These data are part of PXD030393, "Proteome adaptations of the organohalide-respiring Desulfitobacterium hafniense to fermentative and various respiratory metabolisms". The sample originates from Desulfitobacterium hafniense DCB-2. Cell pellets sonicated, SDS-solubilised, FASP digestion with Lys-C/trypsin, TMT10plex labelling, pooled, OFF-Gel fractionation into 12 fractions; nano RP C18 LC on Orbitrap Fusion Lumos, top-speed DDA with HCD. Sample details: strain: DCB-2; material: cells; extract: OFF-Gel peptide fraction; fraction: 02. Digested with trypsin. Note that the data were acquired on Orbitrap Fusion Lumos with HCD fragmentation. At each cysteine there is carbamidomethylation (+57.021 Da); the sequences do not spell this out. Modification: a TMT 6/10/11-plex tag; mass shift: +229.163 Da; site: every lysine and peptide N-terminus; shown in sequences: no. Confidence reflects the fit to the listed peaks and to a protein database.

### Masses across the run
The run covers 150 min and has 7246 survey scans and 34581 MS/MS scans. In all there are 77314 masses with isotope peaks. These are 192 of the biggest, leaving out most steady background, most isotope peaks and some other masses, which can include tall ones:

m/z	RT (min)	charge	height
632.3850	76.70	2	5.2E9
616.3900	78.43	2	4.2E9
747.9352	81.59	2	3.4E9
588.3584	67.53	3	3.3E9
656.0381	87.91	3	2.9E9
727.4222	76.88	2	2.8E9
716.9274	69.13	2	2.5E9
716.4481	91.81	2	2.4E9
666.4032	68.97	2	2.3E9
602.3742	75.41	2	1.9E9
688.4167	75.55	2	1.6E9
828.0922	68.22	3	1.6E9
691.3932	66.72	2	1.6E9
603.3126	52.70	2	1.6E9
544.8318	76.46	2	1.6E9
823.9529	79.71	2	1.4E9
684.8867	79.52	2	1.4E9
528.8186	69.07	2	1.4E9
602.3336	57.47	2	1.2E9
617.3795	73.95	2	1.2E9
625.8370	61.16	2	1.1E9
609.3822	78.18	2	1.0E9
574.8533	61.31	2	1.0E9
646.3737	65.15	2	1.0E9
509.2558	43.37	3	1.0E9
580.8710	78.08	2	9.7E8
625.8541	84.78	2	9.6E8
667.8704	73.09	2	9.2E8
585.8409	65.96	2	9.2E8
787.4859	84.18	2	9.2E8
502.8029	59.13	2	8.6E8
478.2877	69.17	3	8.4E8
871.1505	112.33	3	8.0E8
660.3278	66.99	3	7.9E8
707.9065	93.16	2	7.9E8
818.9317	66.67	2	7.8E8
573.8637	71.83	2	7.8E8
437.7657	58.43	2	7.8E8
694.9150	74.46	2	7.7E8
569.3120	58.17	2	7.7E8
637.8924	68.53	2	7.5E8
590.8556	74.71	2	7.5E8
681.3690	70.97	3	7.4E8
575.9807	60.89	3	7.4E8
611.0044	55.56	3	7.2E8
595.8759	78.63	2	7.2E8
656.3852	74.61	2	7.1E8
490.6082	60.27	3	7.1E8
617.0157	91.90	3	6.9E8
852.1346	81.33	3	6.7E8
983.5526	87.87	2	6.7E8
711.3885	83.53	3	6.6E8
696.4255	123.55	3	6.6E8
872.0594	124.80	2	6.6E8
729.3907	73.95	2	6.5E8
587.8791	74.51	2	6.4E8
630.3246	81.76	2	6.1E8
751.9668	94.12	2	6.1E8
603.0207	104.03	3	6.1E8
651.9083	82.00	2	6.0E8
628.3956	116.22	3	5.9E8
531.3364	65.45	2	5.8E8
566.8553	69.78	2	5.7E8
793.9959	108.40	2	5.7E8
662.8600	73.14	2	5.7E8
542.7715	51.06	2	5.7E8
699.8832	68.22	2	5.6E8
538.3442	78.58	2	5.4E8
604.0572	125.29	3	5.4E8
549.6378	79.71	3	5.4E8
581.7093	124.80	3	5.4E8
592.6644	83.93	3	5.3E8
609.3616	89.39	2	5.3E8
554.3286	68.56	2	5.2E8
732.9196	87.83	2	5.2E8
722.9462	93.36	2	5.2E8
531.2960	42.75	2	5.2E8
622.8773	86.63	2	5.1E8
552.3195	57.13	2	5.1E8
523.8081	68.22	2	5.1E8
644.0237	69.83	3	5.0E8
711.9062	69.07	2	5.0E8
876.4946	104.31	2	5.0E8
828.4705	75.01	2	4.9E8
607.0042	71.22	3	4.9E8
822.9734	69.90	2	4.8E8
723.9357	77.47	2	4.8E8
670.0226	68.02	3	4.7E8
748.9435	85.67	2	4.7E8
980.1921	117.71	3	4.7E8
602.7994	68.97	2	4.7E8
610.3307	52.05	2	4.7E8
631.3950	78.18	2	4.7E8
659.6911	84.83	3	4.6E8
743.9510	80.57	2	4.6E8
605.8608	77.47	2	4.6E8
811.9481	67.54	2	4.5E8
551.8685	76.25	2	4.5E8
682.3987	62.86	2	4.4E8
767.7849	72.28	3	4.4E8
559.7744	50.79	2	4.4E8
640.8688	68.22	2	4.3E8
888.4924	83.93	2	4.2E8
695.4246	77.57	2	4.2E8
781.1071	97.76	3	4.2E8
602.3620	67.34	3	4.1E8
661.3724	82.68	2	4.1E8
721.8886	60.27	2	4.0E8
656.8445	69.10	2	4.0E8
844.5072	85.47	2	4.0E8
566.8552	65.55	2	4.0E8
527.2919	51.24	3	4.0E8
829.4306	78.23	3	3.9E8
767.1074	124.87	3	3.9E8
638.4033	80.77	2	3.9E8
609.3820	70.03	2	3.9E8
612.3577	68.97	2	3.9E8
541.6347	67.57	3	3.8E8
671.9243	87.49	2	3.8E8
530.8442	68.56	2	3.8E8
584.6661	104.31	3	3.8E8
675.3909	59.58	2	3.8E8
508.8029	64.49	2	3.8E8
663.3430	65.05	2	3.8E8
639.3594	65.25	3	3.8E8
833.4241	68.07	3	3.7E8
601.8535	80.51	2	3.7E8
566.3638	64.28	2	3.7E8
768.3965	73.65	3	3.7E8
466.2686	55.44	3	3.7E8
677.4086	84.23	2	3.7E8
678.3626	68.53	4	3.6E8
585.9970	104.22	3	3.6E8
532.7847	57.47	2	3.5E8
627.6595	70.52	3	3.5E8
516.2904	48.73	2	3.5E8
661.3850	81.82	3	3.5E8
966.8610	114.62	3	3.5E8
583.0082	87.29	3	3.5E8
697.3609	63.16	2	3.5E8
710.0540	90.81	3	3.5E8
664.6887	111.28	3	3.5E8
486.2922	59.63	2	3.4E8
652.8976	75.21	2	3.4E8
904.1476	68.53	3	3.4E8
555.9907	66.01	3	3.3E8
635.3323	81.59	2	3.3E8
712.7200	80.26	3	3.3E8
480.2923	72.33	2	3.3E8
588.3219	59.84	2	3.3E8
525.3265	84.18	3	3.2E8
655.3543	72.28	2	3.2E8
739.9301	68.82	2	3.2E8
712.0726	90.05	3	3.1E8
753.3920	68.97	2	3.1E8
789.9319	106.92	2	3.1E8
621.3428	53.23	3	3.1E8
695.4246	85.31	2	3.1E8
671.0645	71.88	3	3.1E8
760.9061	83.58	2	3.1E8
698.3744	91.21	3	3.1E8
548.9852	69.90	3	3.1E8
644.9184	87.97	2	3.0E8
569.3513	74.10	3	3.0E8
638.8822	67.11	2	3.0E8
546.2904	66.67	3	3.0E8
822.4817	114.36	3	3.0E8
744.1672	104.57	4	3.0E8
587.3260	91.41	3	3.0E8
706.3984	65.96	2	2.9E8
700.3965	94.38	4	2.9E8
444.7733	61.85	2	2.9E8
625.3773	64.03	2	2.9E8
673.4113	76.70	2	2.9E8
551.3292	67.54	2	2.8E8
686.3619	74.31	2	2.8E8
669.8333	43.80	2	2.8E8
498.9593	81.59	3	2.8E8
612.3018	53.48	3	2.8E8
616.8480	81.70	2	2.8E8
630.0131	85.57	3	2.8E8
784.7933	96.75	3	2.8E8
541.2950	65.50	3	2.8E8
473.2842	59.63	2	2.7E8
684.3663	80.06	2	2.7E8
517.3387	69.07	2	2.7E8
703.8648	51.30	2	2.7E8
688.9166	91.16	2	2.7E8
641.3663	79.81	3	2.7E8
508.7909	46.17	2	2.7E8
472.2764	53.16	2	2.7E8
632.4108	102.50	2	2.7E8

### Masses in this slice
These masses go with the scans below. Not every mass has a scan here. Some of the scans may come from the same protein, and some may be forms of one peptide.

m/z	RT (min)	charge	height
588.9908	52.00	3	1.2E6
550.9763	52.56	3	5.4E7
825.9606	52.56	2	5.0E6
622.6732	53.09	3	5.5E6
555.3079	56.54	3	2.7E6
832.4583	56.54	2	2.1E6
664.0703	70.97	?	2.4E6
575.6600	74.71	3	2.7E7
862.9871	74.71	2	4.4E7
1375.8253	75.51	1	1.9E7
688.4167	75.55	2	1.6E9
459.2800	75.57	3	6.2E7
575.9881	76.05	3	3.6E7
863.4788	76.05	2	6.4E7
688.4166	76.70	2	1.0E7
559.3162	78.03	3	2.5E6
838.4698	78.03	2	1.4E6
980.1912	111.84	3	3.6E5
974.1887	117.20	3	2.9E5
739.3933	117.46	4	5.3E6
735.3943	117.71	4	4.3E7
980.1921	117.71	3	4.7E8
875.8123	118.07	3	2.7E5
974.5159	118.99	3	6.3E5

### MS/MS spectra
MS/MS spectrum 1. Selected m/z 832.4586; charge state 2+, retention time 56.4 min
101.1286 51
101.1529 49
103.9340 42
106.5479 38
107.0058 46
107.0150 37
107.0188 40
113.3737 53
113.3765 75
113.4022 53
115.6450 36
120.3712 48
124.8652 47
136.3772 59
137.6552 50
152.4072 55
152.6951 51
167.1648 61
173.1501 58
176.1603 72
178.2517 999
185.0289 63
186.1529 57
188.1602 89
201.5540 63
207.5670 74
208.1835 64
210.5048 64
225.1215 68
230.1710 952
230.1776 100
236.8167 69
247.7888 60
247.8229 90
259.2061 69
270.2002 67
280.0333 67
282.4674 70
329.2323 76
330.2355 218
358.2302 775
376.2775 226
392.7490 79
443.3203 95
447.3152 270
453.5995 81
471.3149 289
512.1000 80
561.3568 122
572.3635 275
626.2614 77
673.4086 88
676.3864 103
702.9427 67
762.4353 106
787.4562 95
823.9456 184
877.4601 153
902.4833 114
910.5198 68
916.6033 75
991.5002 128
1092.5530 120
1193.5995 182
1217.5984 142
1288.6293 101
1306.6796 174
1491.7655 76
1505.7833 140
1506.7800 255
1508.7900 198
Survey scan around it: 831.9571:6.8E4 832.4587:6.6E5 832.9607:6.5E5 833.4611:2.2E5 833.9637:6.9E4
Labelled peaks: 230.1710 tag ion; 330.2355 a1; 358.2302 b1; 376.2775 y1; 443.3203 a2; 447.3152 y2; 471.3149 b2; 561.3568 y3; 572.3635 b3; 673.4086 b4; 762.4353 y5; 787.4562 b5; 823.9456 parent-NH3²⁺; 877.4601 y6; 902.4833 b6; 991.5002 y7; 1092.5530 y8; 1193.5995 y9; 1217.5984 b9; 1288.6293 b10; 1306.6796 y10
Top hit: QLTTNN[Deamidated]SNNAK, probability 0.90; else QLTTNNSN[Deamidated]NAK, probability 0.05
From: Flagellin (Dhaf_4189, B8FTV4)

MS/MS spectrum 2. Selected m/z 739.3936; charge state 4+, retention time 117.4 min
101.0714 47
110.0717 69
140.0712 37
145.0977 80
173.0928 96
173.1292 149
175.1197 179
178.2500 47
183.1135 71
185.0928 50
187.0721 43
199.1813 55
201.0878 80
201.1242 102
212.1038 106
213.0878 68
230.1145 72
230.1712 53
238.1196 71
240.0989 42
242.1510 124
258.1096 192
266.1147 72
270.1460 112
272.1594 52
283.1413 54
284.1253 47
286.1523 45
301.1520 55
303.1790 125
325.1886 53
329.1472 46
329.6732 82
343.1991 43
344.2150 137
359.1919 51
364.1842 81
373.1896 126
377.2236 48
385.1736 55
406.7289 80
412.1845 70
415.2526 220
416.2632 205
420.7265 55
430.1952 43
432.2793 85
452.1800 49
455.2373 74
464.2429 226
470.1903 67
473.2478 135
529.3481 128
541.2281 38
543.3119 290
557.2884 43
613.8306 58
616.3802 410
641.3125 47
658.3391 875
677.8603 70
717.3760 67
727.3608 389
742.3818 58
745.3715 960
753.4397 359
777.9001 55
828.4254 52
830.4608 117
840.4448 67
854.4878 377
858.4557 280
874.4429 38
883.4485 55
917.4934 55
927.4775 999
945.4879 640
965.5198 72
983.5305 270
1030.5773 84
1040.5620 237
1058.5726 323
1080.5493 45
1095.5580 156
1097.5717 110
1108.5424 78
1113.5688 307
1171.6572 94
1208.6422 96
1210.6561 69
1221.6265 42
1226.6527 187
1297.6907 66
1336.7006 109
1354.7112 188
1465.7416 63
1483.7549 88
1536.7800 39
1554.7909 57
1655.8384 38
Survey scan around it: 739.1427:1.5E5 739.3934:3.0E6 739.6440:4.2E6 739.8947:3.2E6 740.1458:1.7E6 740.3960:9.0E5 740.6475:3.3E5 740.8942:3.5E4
Labelled peaks: -
Top hit: no peptide assigned

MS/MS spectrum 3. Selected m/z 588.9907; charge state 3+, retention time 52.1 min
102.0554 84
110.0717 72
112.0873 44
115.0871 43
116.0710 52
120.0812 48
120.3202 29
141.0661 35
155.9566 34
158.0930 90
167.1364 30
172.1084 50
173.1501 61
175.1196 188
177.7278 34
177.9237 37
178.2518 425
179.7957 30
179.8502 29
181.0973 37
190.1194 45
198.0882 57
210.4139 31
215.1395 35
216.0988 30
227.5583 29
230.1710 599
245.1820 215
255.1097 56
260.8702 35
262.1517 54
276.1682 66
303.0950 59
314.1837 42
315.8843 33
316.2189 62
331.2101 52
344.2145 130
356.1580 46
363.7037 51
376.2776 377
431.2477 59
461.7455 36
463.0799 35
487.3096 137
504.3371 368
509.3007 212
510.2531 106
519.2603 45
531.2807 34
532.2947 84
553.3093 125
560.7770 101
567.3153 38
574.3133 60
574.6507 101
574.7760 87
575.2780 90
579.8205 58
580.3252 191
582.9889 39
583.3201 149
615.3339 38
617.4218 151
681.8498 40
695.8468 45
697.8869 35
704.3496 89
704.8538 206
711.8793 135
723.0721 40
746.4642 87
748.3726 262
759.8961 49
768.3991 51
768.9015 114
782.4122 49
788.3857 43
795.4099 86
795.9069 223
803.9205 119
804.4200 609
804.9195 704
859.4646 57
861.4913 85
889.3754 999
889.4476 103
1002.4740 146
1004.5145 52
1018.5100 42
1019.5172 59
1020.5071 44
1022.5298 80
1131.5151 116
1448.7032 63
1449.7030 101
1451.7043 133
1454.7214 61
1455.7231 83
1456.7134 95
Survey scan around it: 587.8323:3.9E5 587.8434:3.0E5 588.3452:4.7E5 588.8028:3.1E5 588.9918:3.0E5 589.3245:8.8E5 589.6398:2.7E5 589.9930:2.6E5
Labelled peaks: 102.0554 immonium E; 112.0873 immonium R-NH3; 230.1710 tag ion; 316.2189 a1; 344.2145 b1; 376.2776 y1; 431.2477 b2; 487.3096 y2-NH3; 504.3371 y2; 509.3007 y6²⁺; 510.2531 b7²⁺; 532.2947 b3; 574.7760 b8²⁺; 575.2780 b8²⁺ 13C; 582.9889 parent-H2O³⁺; 583.3201 parent-NH3³⁺; 615.3339 b4-H2O; 617.4218 y3; 746.4642 y4; 748.3726 b5; 861.4913 y5; 1002.4740 b7-NH3; 1131.5151 b8-NH3
Top hit: NSTTDRDEIQK, probability 0.99
From: Flagellin (Dhaf_4189, B8FTV4)

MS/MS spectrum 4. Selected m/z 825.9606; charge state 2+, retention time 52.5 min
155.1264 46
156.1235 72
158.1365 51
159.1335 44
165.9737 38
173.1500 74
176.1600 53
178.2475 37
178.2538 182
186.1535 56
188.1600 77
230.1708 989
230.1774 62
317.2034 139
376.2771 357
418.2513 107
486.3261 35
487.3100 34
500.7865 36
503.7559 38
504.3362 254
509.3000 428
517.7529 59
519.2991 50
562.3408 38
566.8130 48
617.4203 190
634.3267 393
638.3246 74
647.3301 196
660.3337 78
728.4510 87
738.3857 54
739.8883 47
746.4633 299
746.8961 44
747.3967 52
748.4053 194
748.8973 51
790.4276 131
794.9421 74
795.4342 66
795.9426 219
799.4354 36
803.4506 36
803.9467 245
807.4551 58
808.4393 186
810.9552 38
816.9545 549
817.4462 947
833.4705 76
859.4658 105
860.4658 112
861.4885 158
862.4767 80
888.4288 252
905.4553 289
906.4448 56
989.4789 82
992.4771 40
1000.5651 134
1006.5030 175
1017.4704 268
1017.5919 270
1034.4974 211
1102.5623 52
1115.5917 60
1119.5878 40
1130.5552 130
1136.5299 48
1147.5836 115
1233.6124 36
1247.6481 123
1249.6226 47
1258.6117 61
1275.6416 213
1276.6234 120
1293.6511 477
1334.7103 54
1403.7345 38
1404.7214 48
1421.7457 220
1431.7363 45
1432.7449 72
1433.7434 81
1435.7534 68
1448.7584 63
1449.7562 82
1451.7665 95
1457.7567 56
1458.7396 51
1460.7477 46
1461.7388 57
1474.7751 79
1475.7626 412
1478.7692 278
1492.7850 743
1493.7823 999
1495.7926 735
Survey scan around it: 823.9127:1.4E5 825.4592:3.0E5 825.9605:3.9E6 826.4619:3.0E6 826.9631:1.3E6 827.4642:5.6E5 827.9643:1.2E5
Relative to scan 3, the neutral mass is about 114.04 Da lighter. The peaks in common include scan 3's y1, y2, y3, y4, y5 and y6²⁺. Shifted by that mass, divided by the ion's charge: that scan's b2 to 317.2034 (b1 here), b3 to 418.2513 (b2 here), b5 to 634.3267 (b4 here), b8²⁺ to 517.7529 (b7²⁺ here).
Labelled peaks: 230.1708 tag ion; 317.2034 b1; 376.2771 y1; 418.2513 b2; 486.3261 y2-H2O; 487.3100 y2-NH3; 500.7865 y6-NH3²⁺; 504.3362 y2; 509.3000 y6²⁺; 517.7529 b7²⁺; 519.2991 b3; 566.8130 y7²⁺; 617.4203 y3; 634.3267 b4; 638.3246 b9²⁺; 728.4510 y4-H2O; 746.4633 y4; 790.4276 b5; 816.9545 parent-H2O²⁺; 817.4462 parent-NH3²⁺; 861.4885 y5; 888.4288 b6-NH3; 905.4553 b6; 1000.5651 y6-NH3; 1006.5030 a7; 1017.4704 b7-NH3; 1017.5919 y6; 1034.4974 b7; 1115.5917 y7-NH3; 1119.5878 a8; 1130.5552 b8-NH3; 1147.5836 b8; 1247.6481 a9; 1258.6117 b9-NH3; 1275.6416 b9; 1334.7103 y9
Top hit: STTDRDEIQK, probability 0.99
From: Flagellin (Dhaf_4189, B8FTV4)

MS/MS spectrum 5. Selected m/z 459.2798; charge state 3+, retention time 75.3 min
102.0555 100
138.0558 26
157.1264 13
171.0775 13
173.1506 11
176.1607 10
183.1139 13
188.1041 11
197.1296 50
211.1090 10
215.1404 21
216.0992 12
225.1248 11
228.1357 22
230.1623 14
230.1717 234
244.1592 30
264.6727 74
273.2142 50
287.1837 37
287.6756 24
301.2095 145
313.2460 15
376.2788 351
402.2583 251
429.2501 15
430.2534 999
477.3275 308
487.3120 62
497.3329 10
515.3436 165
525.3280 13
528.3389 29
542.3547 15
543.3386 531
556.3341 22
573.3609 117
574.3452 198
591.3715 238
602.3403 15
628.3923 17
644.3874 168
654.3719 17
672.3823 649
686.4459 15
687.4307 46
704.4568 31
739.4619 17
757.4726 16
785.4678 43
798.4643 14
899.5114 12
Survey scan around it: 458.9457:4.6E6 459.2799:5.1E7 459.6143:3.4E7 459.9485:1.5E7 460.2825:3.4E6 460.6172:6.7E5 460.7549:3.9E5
Labelled peaks: 102.0555 immonium E; 188.1041 int(NT-CO); 216.0992 int(NT); 228.1357 int(LN); 230.1623 y2-H2O²⁺; 230.1717 tag ion; 273.2142 a1; 287.1837 y3-H2O²⁺; 287.6756 y3-NH3²⁺; 301.2095 b1; 376.2788 y1; 402.2583 a2; 430.2534 b2; 477.3275 y2; 515.3436 a3; 525.3280 b3-H2O; 543.3386 b3; 573.3609 y3-H2O; 574.3452 y3-NH3; 591.3715 y3; 644.3874 a4; 654.3719 b4-H2O; 672.3823 b4; 686.4459 y4-H2O; 687.4307 y4-NH3; 704.4568 y4; 757.4726 a5; 785.4678 b5; 899.5114 b6
Top hit: AEIELNTK, probability 0.99
From: Flagellin (Dhaf_4189, B8FTV4)

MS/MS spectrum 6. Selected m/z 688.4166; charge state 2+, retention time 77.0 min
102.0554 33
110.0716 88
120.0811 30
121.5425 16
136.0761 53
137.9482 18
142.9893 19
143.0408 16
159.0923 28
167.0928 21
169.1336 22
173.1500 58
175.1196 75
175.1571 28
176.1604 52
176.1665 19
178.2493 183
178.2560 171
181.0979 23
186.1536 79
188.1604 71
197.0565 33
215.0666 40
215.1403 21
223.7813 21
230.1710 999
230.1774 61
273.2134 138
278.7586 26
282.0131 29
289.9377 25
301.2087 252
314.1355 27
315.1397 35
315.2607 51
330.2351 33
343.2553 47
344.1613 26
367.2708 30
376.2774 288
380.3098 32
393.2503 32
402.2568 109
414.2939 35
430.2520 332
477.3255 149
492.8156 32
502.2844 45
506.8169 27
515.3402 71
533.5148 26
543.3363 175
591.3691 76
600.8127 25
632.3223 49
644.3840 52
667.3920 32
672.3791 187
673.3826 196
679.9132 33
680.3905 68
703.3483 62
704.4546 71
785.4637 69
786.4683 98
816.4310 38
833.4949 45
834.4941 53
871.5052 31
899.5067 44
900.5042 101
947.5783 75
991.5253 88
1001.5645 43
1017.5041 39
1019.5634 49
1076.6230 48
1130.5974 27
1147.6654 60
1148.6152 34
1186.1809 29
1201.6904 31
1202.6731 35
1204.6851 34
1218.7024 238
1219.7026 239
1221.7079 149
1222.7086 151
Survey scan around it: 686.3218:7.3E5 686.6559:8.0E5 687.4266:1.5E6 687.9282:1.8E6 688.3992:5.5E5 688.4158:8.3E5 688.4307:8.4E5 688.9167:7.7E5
Same neutral mass as scan 5, in a different charge state, but 2 min later. Recurring here: scan 5's b3, b4, b5, b6, y1, y2, y3 and y4.
Labelled peaks: 102.0554 immonium E; 230.1710 tag ion; 273.2134 a1; 301.2087 b1; 376.2774 y1; 402.2568 a2; 430.2520 b2; 477.3255 y2; 515.3402 a3; 543.3363 b3; 591.3691 y3; 644.3840 a4; 672.3791 b4; 704.4546 y4; 785.4637 b5; 833.4949 y5; 899.5067 b6
Top hit: AEIELNTK, probability 0.99
From: Flagellin (Dhaf_4189, B8FTV4)

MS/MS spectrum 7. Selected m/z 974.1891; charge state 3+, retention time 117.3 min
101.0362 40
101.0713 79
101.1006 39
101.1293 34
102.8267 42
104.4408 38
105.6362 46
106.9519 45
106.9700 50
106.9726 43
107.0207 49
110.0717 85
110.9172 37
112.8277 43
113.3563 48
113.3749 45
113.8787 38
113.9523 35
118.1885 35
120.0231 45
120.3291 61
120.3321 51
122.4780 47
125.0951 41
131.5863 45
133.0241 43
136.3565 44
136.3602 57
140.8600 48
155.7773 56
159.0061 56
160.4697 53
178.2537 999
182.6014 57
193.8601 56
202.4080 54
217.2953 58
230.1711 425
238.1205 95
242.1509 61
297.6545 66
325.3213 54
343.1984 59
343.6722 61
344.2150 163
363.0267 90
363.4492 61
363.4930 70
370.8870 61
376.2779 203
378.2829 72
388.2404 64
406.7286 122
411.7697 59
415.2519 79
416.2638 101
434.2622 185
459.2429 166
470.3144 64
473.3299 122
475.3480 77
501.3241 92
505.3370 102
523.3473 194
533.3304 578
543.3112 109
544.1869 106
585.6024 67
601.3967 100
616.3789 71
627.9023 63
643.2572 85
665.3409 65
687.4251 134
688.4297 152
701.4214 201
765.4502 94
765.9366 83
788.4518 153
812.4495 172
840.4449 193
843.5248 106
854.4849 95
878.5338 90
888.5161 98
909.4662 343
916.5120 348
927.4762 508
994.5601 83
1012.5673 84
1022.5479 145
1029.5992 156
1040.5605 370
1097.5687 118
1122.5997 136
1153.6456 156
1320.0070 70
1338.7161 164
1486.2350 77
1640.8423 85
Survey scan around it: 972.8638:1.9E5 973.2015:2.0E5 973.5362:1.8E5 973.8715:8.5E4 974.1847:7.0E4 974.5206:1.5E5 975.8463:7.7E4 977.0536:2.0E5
Labelled peaks: 101.0713 immonium Q; 110.0717 immonium H; 230.1711 tag ion; 242.1509 int(GAL); 343.1984 int(IQT); 344.2150 b1; 415.2519 b2; 416.2638 y3; 543.3112 b3; 616.3789 y5; 812.4495 a6; 840.4449 b6; 854.4849 y7; 909.4662 b7-H2O; 927.4762 b7; 1012.5673 a8; 1022.5479 b8-H2O; 1040.5605 b8; 1097.5687 y9; 1153.6456 b9; 1338.7161 y12
Top hit: NAQD[Dehydrated]SISLIQTAEGALNETHSILQR, probability 0.50; else NAQDS[Dehydrated]ISLIQTAEGALNETHSILQR, probability 0.25; else NAQDSIS[Dehydrated]LIQTAEGALNETHSILQR, probability 0.10
From: Flagellin (Dhaf_4189, B8FTV4)

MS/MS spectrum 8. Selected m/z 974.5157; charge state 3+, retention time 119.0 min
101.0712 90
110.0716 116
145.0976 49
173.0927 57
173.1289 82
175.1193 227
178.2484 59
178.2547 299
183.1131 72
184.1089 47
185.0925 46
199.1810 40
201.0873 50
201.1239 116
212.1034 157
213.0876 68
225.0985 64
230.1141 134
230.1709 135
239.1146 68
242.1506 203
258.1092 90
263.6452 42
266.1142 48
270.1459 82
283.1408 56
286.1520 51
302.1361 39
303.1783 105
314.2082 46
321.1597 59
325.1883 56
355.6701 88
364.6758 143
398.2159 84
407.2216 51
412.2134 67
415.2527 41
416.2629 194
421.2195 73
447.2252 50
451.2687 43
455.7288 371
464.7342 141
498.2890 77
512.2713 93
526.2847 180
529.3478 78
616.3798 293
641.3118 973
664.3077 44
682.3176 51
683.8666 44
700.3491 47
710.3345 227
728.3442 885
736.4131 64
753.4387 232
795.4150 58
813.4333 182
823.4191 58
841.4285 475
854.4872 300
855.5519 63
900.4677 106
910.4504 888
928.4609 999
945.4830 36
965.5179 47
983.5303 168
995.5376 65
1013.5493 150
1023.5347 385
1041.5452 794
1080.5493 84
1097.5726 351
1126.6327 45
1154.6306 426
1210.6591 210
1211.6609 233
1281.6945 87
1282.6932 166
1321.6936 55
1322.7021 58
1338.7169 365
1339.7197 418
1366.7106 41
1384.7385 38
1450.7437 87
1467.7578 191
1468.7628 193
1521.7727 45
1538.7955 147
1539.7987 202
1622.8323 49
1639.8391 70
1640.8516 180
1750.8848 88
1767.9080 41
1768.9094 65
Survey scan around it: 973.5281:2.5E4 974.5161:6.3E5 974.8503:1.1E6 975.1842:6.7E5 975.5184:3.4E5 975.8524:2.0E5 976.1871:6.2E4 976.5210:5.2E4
Labelled peaks: -
Top hit: not identified

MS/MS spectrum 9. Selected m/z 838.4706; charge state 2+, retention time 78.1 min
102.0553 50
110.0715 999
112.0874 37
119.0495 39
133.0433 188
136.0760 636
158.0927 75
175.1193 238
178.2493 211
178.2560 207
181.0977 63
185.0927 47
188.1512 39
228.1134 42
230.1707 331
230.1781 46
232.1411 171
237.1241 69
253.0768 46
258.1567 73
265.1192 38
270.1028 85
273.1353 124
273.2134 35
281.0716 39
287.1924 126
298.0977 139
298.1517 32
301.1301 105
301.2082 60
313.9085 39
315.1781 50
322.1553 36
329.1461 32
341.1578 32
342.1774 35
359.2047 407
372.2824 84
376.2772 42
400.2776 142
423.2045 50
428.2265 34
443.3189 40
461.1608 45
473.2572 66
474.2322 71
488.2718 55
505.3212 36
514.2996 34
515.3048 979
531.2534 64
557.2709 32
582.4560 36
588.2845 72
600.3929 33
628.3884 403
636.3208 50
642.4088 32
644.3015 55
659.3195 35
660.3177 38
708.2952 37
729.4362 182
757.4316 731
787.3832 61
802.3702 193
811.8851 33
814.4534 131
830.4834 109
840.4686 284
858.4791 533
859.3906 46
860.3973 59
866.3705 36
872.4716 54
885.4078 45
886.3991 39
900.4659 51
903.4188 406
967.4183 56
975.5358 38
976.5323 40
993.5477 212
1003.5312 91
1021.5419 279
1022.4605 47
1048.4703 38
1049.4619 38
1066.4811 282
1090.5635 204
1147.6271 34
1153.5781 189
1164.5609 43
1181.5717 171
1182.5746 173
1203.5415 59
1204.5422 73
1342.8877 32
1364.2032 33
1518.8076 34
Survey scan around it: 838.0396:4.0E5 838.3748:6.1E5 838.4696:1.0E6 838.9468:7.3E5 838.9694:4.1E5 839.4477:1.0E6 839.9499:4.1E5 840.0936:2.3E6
Labelled peaks: 102.0553 immonium E; 230.1707 tag ion; 273.2134 a1; 301.2082 b1; 376.2772 y1; 473.2572 b3; 505.3212 y2; 588.2845 b4; 659.3195 b5; 787.3832 b7; 872.4716 a8; 900.4659 b8
Top hit: AGDDAAGLAISEK, probability 0.90
From: Flagellin (Dhaf_4189, B8FTV4)

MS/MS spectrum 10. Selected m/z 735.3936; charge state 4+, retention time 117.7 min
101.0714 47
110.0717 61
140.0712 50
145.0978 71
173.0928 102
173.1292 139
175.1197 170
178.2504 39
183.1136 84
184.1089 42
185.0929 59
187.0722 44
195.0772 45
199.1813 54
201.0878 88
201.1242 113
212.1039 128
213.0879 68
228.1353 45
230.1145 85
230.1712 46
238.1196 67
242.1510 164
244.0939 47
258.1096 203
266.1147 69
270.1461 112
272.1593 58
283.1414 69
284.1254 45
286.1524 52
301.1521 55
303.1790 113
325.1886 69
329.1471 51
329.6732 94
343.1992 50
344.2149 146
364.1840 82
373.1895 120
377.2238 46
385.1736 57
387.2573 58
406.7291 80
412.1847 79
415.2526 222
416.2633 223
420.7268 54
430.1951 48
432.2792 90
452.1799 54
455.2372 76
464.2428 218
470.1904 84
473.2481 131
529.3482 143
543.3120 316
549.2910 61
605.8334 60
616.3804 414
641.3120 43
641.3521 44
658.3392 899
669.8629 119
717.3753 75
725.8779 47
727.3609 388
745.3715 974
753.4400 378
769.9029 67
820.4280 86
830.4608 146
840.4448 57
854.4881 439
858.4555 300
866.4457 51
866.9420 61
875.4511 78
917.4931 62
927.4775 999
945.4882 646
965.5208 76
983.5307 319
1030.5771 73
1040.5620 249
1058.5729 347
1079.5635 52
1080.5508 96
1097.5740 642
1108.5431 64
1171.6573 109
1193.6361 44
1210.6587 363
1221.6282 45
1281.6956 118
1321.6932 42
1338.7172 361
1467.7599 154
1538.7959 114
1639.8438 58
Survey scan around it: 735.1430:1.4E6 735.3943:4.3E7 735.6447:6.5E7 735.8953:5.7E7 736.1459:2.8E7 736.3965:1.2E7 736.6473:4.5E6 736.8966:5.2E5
Labelled peaks: 101.0714 immonium Q; 110.0717 immonium H; 145.0978 int(TA-CO); 173.0928 int(TA); 173.1292 int(SI-CO); 175.1197 y1; 183.1136 int(SI-H2O); 187.0722 int(EG); 201.0878 int(AE); 201.1242 int(SI); 212.1039 int(QT-H2O); 228.1353 int(LN); 230.1145 int(QT); 230.1712 tag ion; 242.1510 int(IQ); 244.0939 int(QD); 258.1096 int(AEG); 283.1414 int(QTA-H2O); 286.1524 y2-NH3; 301.1521 int(QTA); 303.1790 y2; 325.1886 int(IQT-H2O); 329.1471 int(AEGA); 343.1992 int(IQT); 344.2149 b1; 377.2238 y6²⁺; 387.2573 a2; 415.2526 b2; 416.2633 y3; 430.1951 int(QTAE); 529.3482 y4; 543.3120 b3; 549.2910 y9²⁺; 605.8334 y10²⁺; 616.3804 y5; 641.3120 b4-NH3; 641.3521 y11²⁺; 658.3392 b4; 669.8629 y12²⁺; 717.3753 a5; 725.8779 y13-NH3²⁺; 727.3609 b5-H2O; 745.3715 b5; 753.4400 y6; 769.9029 y14²⁺; 820.4280 y15²⁺; 830.4608 a6; 840.4448 b6-H2O; 854.4881 y7; 858.4555 b6; 875.4511 y16-H2O²⁺; 917.4931 a7; 927.4775 b7-H2O; 945.4882 b7; 965.5208 y8-H2O; 983.5307 y8; 1030.5771 a8; 1040.5620 b8-H2O; 1058.5729 b8; 1079.5635 y9-H2O; 1080.5508 y9-NH3; 1097.5740 y9; 1171.6573 b9; 1193.6361 y10-NH3; 1210.6587 y10; 1281.6956 y11; 1321.6932 y12-NH3; 1338.7172 y12; 1467.7599 y13; 1538.7959 y14; 1639.8438 y15
Top hit: NAQDSISLIQTAEGALNETHSILQR, probability 0.99
From: Flagellin (Dhaf_4189, B8FTV4)

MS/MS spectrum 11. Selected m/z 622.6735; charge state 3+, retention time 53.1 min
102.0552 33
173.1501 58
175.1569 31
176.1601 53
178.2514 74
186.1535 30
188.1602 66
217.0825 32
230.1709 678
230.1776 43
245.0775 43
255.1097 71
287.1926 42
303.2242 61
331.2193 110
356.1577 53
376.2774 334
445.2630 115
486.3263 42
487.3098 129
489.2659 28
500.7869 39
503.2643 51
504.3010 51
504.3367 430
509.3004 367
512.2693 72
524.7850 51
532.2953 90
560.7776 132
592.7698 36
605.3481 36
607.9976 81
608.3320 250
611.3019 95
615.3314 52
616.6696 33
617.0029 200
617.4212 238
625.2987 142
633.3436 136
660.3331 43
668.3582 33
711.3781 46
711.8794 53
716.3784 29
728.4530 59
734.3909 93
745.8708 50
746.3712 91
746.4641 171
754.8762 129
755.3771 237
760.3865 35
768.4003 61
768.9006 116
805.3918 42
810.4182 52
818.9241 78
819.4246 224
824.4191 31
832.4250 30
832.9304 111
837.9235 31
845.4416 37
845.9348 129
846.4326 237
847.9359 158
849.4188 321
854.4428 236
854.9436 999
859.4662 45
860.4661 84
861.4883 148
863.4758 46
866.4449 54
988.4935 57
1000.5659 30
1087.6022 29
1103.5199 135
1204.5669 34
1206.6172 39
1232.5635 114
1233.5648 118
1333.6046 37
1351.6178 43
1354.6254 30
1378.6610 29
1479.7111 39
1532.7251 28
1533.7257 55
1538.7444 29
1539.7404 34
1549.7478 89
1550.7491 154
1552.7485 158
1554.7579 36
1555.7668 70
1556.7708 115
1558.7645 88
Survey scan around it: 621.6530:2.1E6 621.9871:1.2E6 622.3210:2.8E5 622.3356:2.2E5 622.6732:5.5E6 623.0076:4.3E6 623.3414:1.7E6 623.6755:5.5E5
Against scan 3, this peptide measures about 101.05 Da heavier. The peaks in common include that scan's y1, y2, y3, y4, y5 and y6²⁺. Moved by the same mass, divided by the ion's charge: that scan's b1 to 445.2630 (b2 here), b2 to 532.2953 (b3 here), b3 to 633.3436 (b4 here), b5 to 849.4188 (b6 here), b7²⁺ to 560.7776 (b8²⁺ here).
Labelled peaks: 102.0552 immonium E; 217.0825 int(TD); 230.1709 tag ion; 245.0775 int(DE); 303.2242 a1; 331.2193 b1; 376.2774 y1; 445.2630 b2; 486.3263 y2-H2O; 487.3098 y2-NH3; 500.7869 y6-NH3²⁺; 503.2643 b7²⁺; 504.3010 a3; 504.3367 y2; 509.3004 y6²⁺; 532.2953 b3; 560.7776 b8²⁺; 605.3481 a4; 608.3320 y8-H2O²⁺; 615.3314 b4-H2O; 616.6696 parent-H2O³⁺; 617.0029 parent-NH3³⁺; 617.4212 y3; 625.2987 b9²⁺; 633.3436 b4; 711.3781 y10²⁺; 711.8794 y10²⁺ 13C; 716.3784 b5-H2O; 728.4530 y4-H2O; 734.3909 b5; 745.8708 b11²⁺; 746.4641 y4; 768.4003 y11²⁺; 849.4188 b6; 861.4883 y5; 988.4935 b7-NH3; 1000.5659 y6-NH3; 1103.5199 b8-NH3; 1232.5635 b9-NH3; 1233.5648 b9-NH3 13C
Top hit: TNSTTDRDEIQK, probability 0.99
From: Flagellin (Dhaf_4189, B8FTV4)

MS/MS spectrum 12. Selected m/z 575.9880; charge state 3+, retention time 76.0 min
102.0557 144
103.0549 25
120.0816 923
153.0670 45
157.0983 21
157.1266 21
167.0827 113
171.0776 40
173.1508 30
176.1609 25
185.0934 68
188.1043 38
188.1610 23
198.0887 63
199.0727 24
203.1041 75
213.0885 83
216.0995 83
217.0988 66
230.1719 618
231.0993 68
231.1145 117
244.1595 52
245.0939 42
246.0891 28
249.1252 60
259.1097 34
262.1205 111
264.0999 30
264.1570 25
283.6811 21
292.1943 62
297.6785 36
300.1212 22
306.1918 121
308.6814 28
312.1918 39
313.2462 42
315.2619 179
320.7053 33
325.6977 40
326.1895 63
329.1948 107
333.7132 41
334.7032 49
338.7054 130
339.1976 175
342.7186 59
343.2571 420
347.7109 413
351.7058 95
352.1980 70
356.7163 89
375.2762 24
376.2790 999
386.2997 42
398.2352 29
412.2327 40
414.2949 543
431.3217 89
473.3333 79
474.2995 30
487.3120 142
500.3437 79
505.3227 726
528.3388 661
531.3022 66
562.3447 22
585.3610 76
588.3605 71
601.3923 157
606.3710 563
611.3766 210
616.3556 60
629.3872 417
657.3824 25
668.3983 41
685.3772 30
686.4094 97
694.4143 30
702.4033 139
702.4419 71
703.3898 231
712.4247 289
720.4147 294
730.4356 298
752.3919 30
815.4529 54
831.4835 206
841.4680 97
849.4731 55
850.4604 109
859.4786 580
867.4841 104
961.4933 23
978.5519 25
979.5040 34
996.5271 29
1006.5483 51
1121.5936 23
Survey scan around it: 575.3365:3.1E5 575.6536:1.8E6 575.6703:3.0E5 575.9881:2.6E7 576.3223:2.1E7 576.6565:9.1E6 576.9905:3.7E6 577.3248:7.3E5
Labelled peaks: 102.0557 immonium E; 120.0816 immonium F; 185.0934 int(TT-H2O); 188.1043 int(NT-CO); 198.0887 int(NT-H2O); 203.1041 int(TT); 213.0885 int(TE-H2O); 216.0995 int(NT); 230.1719 tag ion; 231.0993 int(TE); 262.1205 int(FN); 315.2619 a1; 343.2571 b1; 351.7058 y4-H2O²⁺; 352.1980 y4-NH3²⁺; 376.2790 y1; 386.2997 a2; 414.2949 b2; 487.3120 y2-H2O; 500.3437 a3; 505.3227 y2; 528.3388 b3; 588.3605 y3-H2O; 601.3923 a4; 606.3710 y3; 611.3766 b4-H2O; 629.3872 b4; 702.4033 y4-H2O; 702.4419 a5; 703.3898 y4-NH3; 712.4247 b5-H2O; 720.4147 y4; 730.4356 b5; 831.4835 a6; 841.4680 b6-H2O; 849.4731 y5-H2O; 850.4604 y5-NH3; 859.4786 b6; 867.4841 y5; 978.5519 a7; 979.5040 y6-NH3; 996.5271 y6; 1006.5483 b7
Top hit: IANTTEFNTQ[Deamidated]K, probability 0.99
From: Flagellin (Dhaf_4189, B8FTV4)

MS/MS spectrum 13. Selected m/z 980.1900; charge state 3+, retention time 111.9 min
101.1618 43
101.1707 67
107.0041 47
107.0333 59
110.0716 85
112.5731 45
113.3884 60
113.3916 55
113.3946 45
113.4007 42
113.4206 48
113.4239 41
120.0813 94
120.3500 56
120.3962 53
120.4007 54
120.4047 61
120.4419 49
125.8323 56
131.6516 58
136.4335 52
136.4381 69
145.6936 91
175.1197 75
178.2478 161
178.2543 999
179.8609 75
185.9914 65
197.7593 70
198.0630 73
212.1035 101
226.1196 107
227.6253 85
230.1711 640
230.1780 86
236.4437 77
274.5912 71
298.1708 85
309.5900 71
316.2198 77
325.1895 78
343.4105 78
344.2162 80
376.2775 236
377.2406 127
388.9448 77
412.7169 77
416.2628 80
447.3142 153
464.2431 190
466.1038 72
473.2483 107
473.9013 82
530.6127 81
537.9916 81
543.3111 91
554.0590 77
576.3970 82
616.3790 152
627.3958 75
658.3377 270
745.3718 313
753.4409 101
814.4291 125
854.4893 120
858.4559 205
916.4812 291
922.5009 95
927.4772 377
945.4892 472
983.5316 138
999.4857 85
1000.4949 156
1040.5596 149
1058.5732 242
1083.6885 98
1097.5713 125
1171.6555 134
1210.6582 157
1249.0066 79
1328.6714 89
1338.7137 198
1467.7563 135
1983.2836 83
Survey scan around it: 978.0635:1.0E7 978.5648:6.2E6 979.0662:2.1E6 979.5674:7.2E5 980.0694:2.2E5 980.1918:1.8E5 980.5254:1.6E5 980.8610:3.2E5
Same neutral mass as scan 10, in a different charge state, but 6 min earlier. Recurring here: scan 10's y5, y6, y7, y8, y9, y10, y12 and y13.
Labelled peaks: 110.0716 immonium H; 175.1197 y1; 230.1711 tag ion; 316.2198 a1; 344.2162 b1; 416.2628 y3; 543.3111 b3; 616.3790 y5; 658.3377 b4; 745.3718 b5; 753.4409 y6; 854.4893 y7; 858.4559 b6; 927.4772 b7-H2O; 945.4892 b7; 983.5316 y8; 1040.5596 b8-H2O; 1058.5732 b8; 1097.5713 y9; 1171.6555 b9; 1210.6582 y10; 1338.7137 y12; 1467.7563 y13
Top hit: NAQDSISLIQTAEGALNETHSILQR, probability 0.99
From: Flagellin (Dhaf_4189, B8FTV4)

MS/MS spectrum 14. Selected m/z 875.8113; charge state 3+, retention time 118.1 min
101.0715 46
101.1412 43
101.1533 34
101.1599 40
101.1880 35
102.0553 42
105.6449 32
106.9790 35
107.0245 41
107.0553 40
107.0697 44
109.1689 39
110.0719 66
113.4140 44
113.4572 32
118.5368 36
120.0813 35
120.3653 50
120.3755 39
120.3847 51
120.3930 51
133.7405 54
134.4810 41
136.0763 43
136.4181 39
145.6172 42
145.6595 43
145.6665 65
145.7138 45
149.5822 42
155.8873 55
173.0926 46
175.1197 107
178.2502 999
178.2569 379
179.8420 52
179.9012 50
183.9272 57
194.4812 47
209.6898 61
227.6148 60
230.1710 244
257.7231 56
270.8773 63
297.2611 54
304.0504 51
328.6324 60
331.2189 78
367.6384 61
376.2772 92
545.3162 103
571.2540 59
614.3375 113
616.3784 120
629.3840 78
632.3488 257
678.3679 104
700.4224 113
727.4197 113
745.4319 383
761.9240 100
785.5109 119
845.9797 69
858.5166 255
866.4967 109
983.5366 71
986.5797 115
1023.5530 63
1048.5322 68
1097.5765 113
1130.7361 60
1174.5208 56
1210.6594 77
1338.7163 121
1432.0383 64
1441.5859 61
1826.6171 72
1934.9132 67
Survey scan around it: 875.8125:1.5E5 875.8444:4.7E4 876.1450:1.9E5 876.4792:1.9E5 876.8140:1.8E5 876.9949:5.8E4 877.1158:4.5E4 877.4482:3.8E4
Compared with scan 10, the neutral mass is about 313.13 Da lighter. Shared peaks include that scan's y1, y5, y8, y9, y10 and y12. Moved by the same mass: that scan's b6 to 545.3162 (b3 here), b7 to 632.3488 (b4 here), b8 to 745.4319 (b5 here), b9 to 858.5166 (b6 here).
Labelled peaks: 101.0715 immonium Q; 102.0553 immonium E; 110.0719 immonium H; 175.1197 y1; 230.1710 tag ion; 545.3162 b3; 614.3375 b4-H2O; 616.3784 y5; 632.3488 b4; 727.4197 b5-H2O; 745.4319 b5; 858.5166 b6; 983.5366 y8; 986.5797 b7; 1097.5765 y9; 1210.6594 y10; 1338.7163 y12
Top hit: DSISLIQTAEGALNETHSILQR, probability 0.99
From: Flagellin (Dhaf_4189, B8FTV4)

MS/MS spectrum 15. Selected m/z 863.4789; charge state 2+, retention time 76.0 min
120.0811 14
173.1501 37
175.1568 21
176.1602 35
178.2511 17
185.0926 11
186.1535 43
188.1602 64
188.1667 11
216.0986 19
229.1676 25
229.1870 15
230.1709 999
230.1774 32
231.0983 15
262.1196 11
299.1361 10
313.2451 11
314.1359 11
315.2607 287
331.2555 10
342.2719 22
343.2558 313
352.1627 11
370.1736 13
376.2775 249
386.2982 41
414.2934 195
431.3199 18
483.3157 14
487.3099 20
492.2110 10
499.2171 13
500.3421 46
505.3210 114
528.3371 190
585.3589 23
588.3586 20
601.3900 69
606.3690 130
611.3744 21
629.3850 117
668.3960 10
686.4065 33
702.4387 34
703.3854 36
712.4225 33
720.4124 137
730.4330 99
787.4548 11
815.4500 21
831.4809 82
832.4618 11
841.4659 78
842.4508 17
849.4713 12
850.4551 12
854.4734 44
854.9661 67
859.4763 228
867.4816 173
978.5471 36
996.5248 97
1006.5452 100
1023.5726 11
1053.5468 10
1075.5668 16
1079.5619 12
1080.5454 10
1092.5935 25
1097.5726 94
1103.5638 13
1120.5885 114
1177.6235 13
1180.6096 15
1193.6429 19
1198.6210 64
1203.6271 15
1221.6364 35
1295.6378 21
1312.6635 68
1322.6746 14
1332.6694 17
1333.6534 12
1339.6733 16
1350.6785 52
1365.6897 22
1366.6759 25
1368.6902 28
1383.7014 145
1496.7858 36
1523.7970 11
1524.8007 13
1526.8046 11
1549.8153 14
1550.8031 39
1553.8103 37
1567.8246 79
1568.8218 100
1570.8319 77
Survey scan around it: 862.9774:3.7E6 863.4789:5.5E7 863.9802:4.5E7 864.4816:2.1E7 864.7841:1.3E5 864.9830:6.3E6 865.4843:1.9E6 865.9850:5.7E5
Same neutral mass as scan 12, in a different charge state and at about the same time. Recurring here: that scan's b6, b7, y1, y2, y3, y4, y5 and y6.
Labelled peaks: 120.0811 immonium F; 216.0986 int(NT); 230.1709 tag ion; 231.0983 int(TE); 262.1196 int(FN); 315.2607 a1; 343.2558 b1; 376.2775 y1; 386.2982 a2; 414.2934 b2; 487.3099 y2-H2O; 492.2110 int(TEFN); 500.3421 a3; 505.3210 y2; 528.3371 b3; 588.3586 y3-H2O; 601.3900 a4; 606.3690 y3; 611.3744 b4-H2O; 629.3850 b4; 702.4387 a5; 703.3854 y4-NH3; 712.4225 b5-H2O; 720.4124 y4; 730.4330 b5; 831.4809 a6; 841.4659 b6-H2O; 842.4508 b6-NH3; 849.4713 y5-H2O; 850.4551 y5-NH3; 854.4734 parent-H2O²⁺; 854.9661 parent-NH3²⁺; 859.4763 b6; 867.4816 y5; 978.5471 a7; 996.5248 y6; 1006.5452 b7; 1079.5619 y7-H2O; 1080.5454 y7-NH3; 1092.5935 a8; 1097.5726 y7; 1103.5638 b8-NH3; 1120.5885 b8; 1180.6096 y8-H2O; 1193.6429 a9; 1198.6210 y8; 1203.6271 b9-H2O; 1221.6364 b9; 1295.6378 y9-NH3; 1312.6635 y9; 1332.6694 b10-H2O; 1333.6534 b10-NH3; 1350.6785 b10; 1365.6897 y10-H2O; 1366.6759 y10-NH3; 1383.7014 y10
Top hit: IANTTEFNTQ[Deamidated]K, probability 0.99
From: Flagellin (Dhaf_4189, B8FTV4)

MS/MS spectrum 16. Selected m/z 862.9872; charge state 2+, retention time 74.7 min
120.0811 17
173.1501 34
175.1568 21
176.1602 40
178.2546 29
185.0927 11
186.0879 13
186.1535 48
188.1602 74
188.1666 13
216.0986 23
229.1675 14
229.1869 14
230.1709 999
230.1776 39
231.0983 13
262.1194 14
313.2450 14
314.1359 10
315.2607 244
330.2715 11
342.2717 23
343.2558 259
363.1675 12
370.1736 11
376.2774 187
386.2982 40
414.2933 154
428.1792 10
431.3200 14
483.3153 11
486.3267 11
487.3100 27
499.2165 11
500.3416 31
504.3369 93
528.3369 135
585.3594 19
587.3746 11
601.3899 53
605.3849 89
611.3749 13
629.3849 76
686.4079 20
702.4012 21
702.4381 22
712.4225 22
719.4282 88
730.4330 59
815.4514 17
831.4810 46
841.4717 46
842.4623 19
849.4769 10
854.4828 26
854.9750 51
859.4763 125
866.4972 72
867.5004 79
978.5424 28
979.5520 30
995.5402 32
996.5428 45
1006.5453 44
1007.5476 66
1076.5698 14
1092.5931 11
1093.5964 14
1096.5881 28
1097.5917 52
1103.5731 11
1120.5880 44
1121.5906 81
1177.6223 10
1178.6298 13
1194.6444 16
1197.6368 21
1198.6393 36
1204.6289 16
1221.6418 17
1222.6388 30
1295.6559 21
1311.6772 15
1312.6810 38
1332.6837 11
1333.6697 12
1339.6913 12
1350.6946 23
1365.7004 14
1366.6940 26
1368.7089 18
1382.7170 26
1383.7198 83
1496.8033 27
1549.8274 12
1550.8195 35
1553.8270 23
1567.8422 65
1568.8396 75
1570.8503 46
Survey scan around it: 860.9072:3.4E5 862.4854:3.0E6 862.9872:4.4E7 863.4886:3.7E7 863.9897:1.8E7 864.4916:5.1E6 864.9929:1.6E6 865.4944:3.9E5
Relative to scan 12, this peptide measures about 0.98 Da lighter. The peaks in common include that scan's b1, b2, b3, b4, b5, b6, b7 and y1. Shifted by that mass: that scan's y2 to 504.3369, y3 to 605.3849, y4 to 719.4282, y5 to 866.4972, y6 to 995.5402.
Labelled peaks: 120.0811 immonium F; 186.0879 int(AN); 216.0986 int(NT); 230.1709 tag ion; 231.0983 int(TE); 262.1194 int(FN); 315.2607 a1; 343.2558 b1; 363.1675 int(FNT); 376.2774 y1; 386.2982 a2; 414.2933 b2; 486.3267 y2-H2O; 487.3100 y2-NH3; 500.3416 a3; 504.3369 y2; 528.3369 b3; 587.3746 y3-H2O; 601.3899 a4; 605.3849 y3; 611.3749 b4-H2O; 629.3849 b4; 702.4012 y4-NH3; 702.4381 a5; 712.4225 b5-H2O; 719.4282 y4; 730.4330 b5; 831.4810 a6; 841.4717 b6-H2O; 849.4769 y5-NH3; 859.4763 b6; 866.4972 y5; 867.5004 y5 13C; 995.5402 y6; 1006.5453 b7; 1092.5931 a8; 1093.5964 a8 13C; 1096.5881 y7; 1120.5880 b8; 1197.6368 y8; 1221.6418 b9; 1311.6772 y9; 1365.7004 y10-NH3; 1382.7170 y10
Top hit: IANTTEFNTQK, probability 0.99
From: Flagellin (Dhaf_4189, B8FTV4)

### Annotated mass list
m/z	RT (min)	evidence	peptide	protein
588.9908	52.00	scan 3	NSTTDRDEIQK	Flagellin (B8FTV4)
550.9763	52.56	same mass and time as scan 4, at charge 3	STTDRDEIQK	Flagellin (B8FTV4)
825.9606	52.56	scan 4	STTDRDEIQK	Flagellin (B8FTV4)
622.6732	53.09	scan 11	TNSTTDRDEIQK	Flagellin (B8FTV4)
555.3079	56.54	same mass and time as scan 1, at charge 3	QLTTNN[Deamidated]SNNAK (site uncertain)	Flagellin (B8FTV4)
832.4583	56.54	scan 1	QLTTNN[Deamidated]SNNAK (site uncertain)	Flagellin (B8FTV4)
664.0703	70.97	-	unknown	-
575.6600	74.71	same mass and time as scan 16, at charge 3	IANTTEFNTQK	Flagellin (B8FTV4)
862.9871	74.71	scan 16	IANTTEFNTQK	Flagellin (B8FTV4)
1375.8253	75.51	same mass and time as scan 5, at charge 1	AEIELNTK	Flagellin (B8FTV4)
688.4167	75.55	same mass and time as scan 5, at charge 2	AEIELNTK	Flagellin (B8FTV4)
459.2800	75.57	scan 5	AEIELNTK	Flagellin (B8FTV4)
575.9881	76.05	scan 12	IANTTEFNTQ[Deamidated]K	Flagellin (B8FTV4)
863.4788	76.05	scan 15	IANTTEFNTQ[Deamidated]K	Flagellin (B8FTV4)
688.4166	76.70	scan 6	AEIELNTK	Flagellin (B8FTV4)
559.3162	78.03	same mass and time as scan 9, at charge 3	AGDDAAGLAISEK	Flagellin (B8FTV4)
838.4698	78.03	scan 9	AGDDAAGLAISEK	Flagellin (B8FTV4)
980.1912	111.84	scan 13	NAQDSISLIQTAEGALNETHSILQR	Flagellin (B8FTV4)
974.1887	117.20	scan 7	NAQD[Dehydrated]SISLIQTAEGALNETHSILQR (site uncertain)	Flagellin (B8FTV4)
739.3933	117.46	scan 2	unknown	-
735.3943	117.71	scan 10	NAQDSISLIQTAEGALNETHSILQR	Flagellin (B8FTV4)
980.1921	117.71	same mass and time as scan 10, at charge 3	NAQDSISLIQTAEGALNETHSILQR	Flagellin (B8FTV4)
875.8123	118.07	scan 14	DSISLIQTAEGALNETHSILQR	Flagellin (B8FTV4)
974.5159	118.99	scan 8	unknown	-

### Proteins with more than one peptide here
- Scans 1, 3, 4, 5, 6, 7, 9, 10, 11, 12, 13, 14, 15 and 16: 9 peptides of Flagellin (Dhaf_4189, B8FTV4). These scans cover residues 15-25, 39-51, 65-89, 101-112, 124-134 and 151-158 of its 385 residues.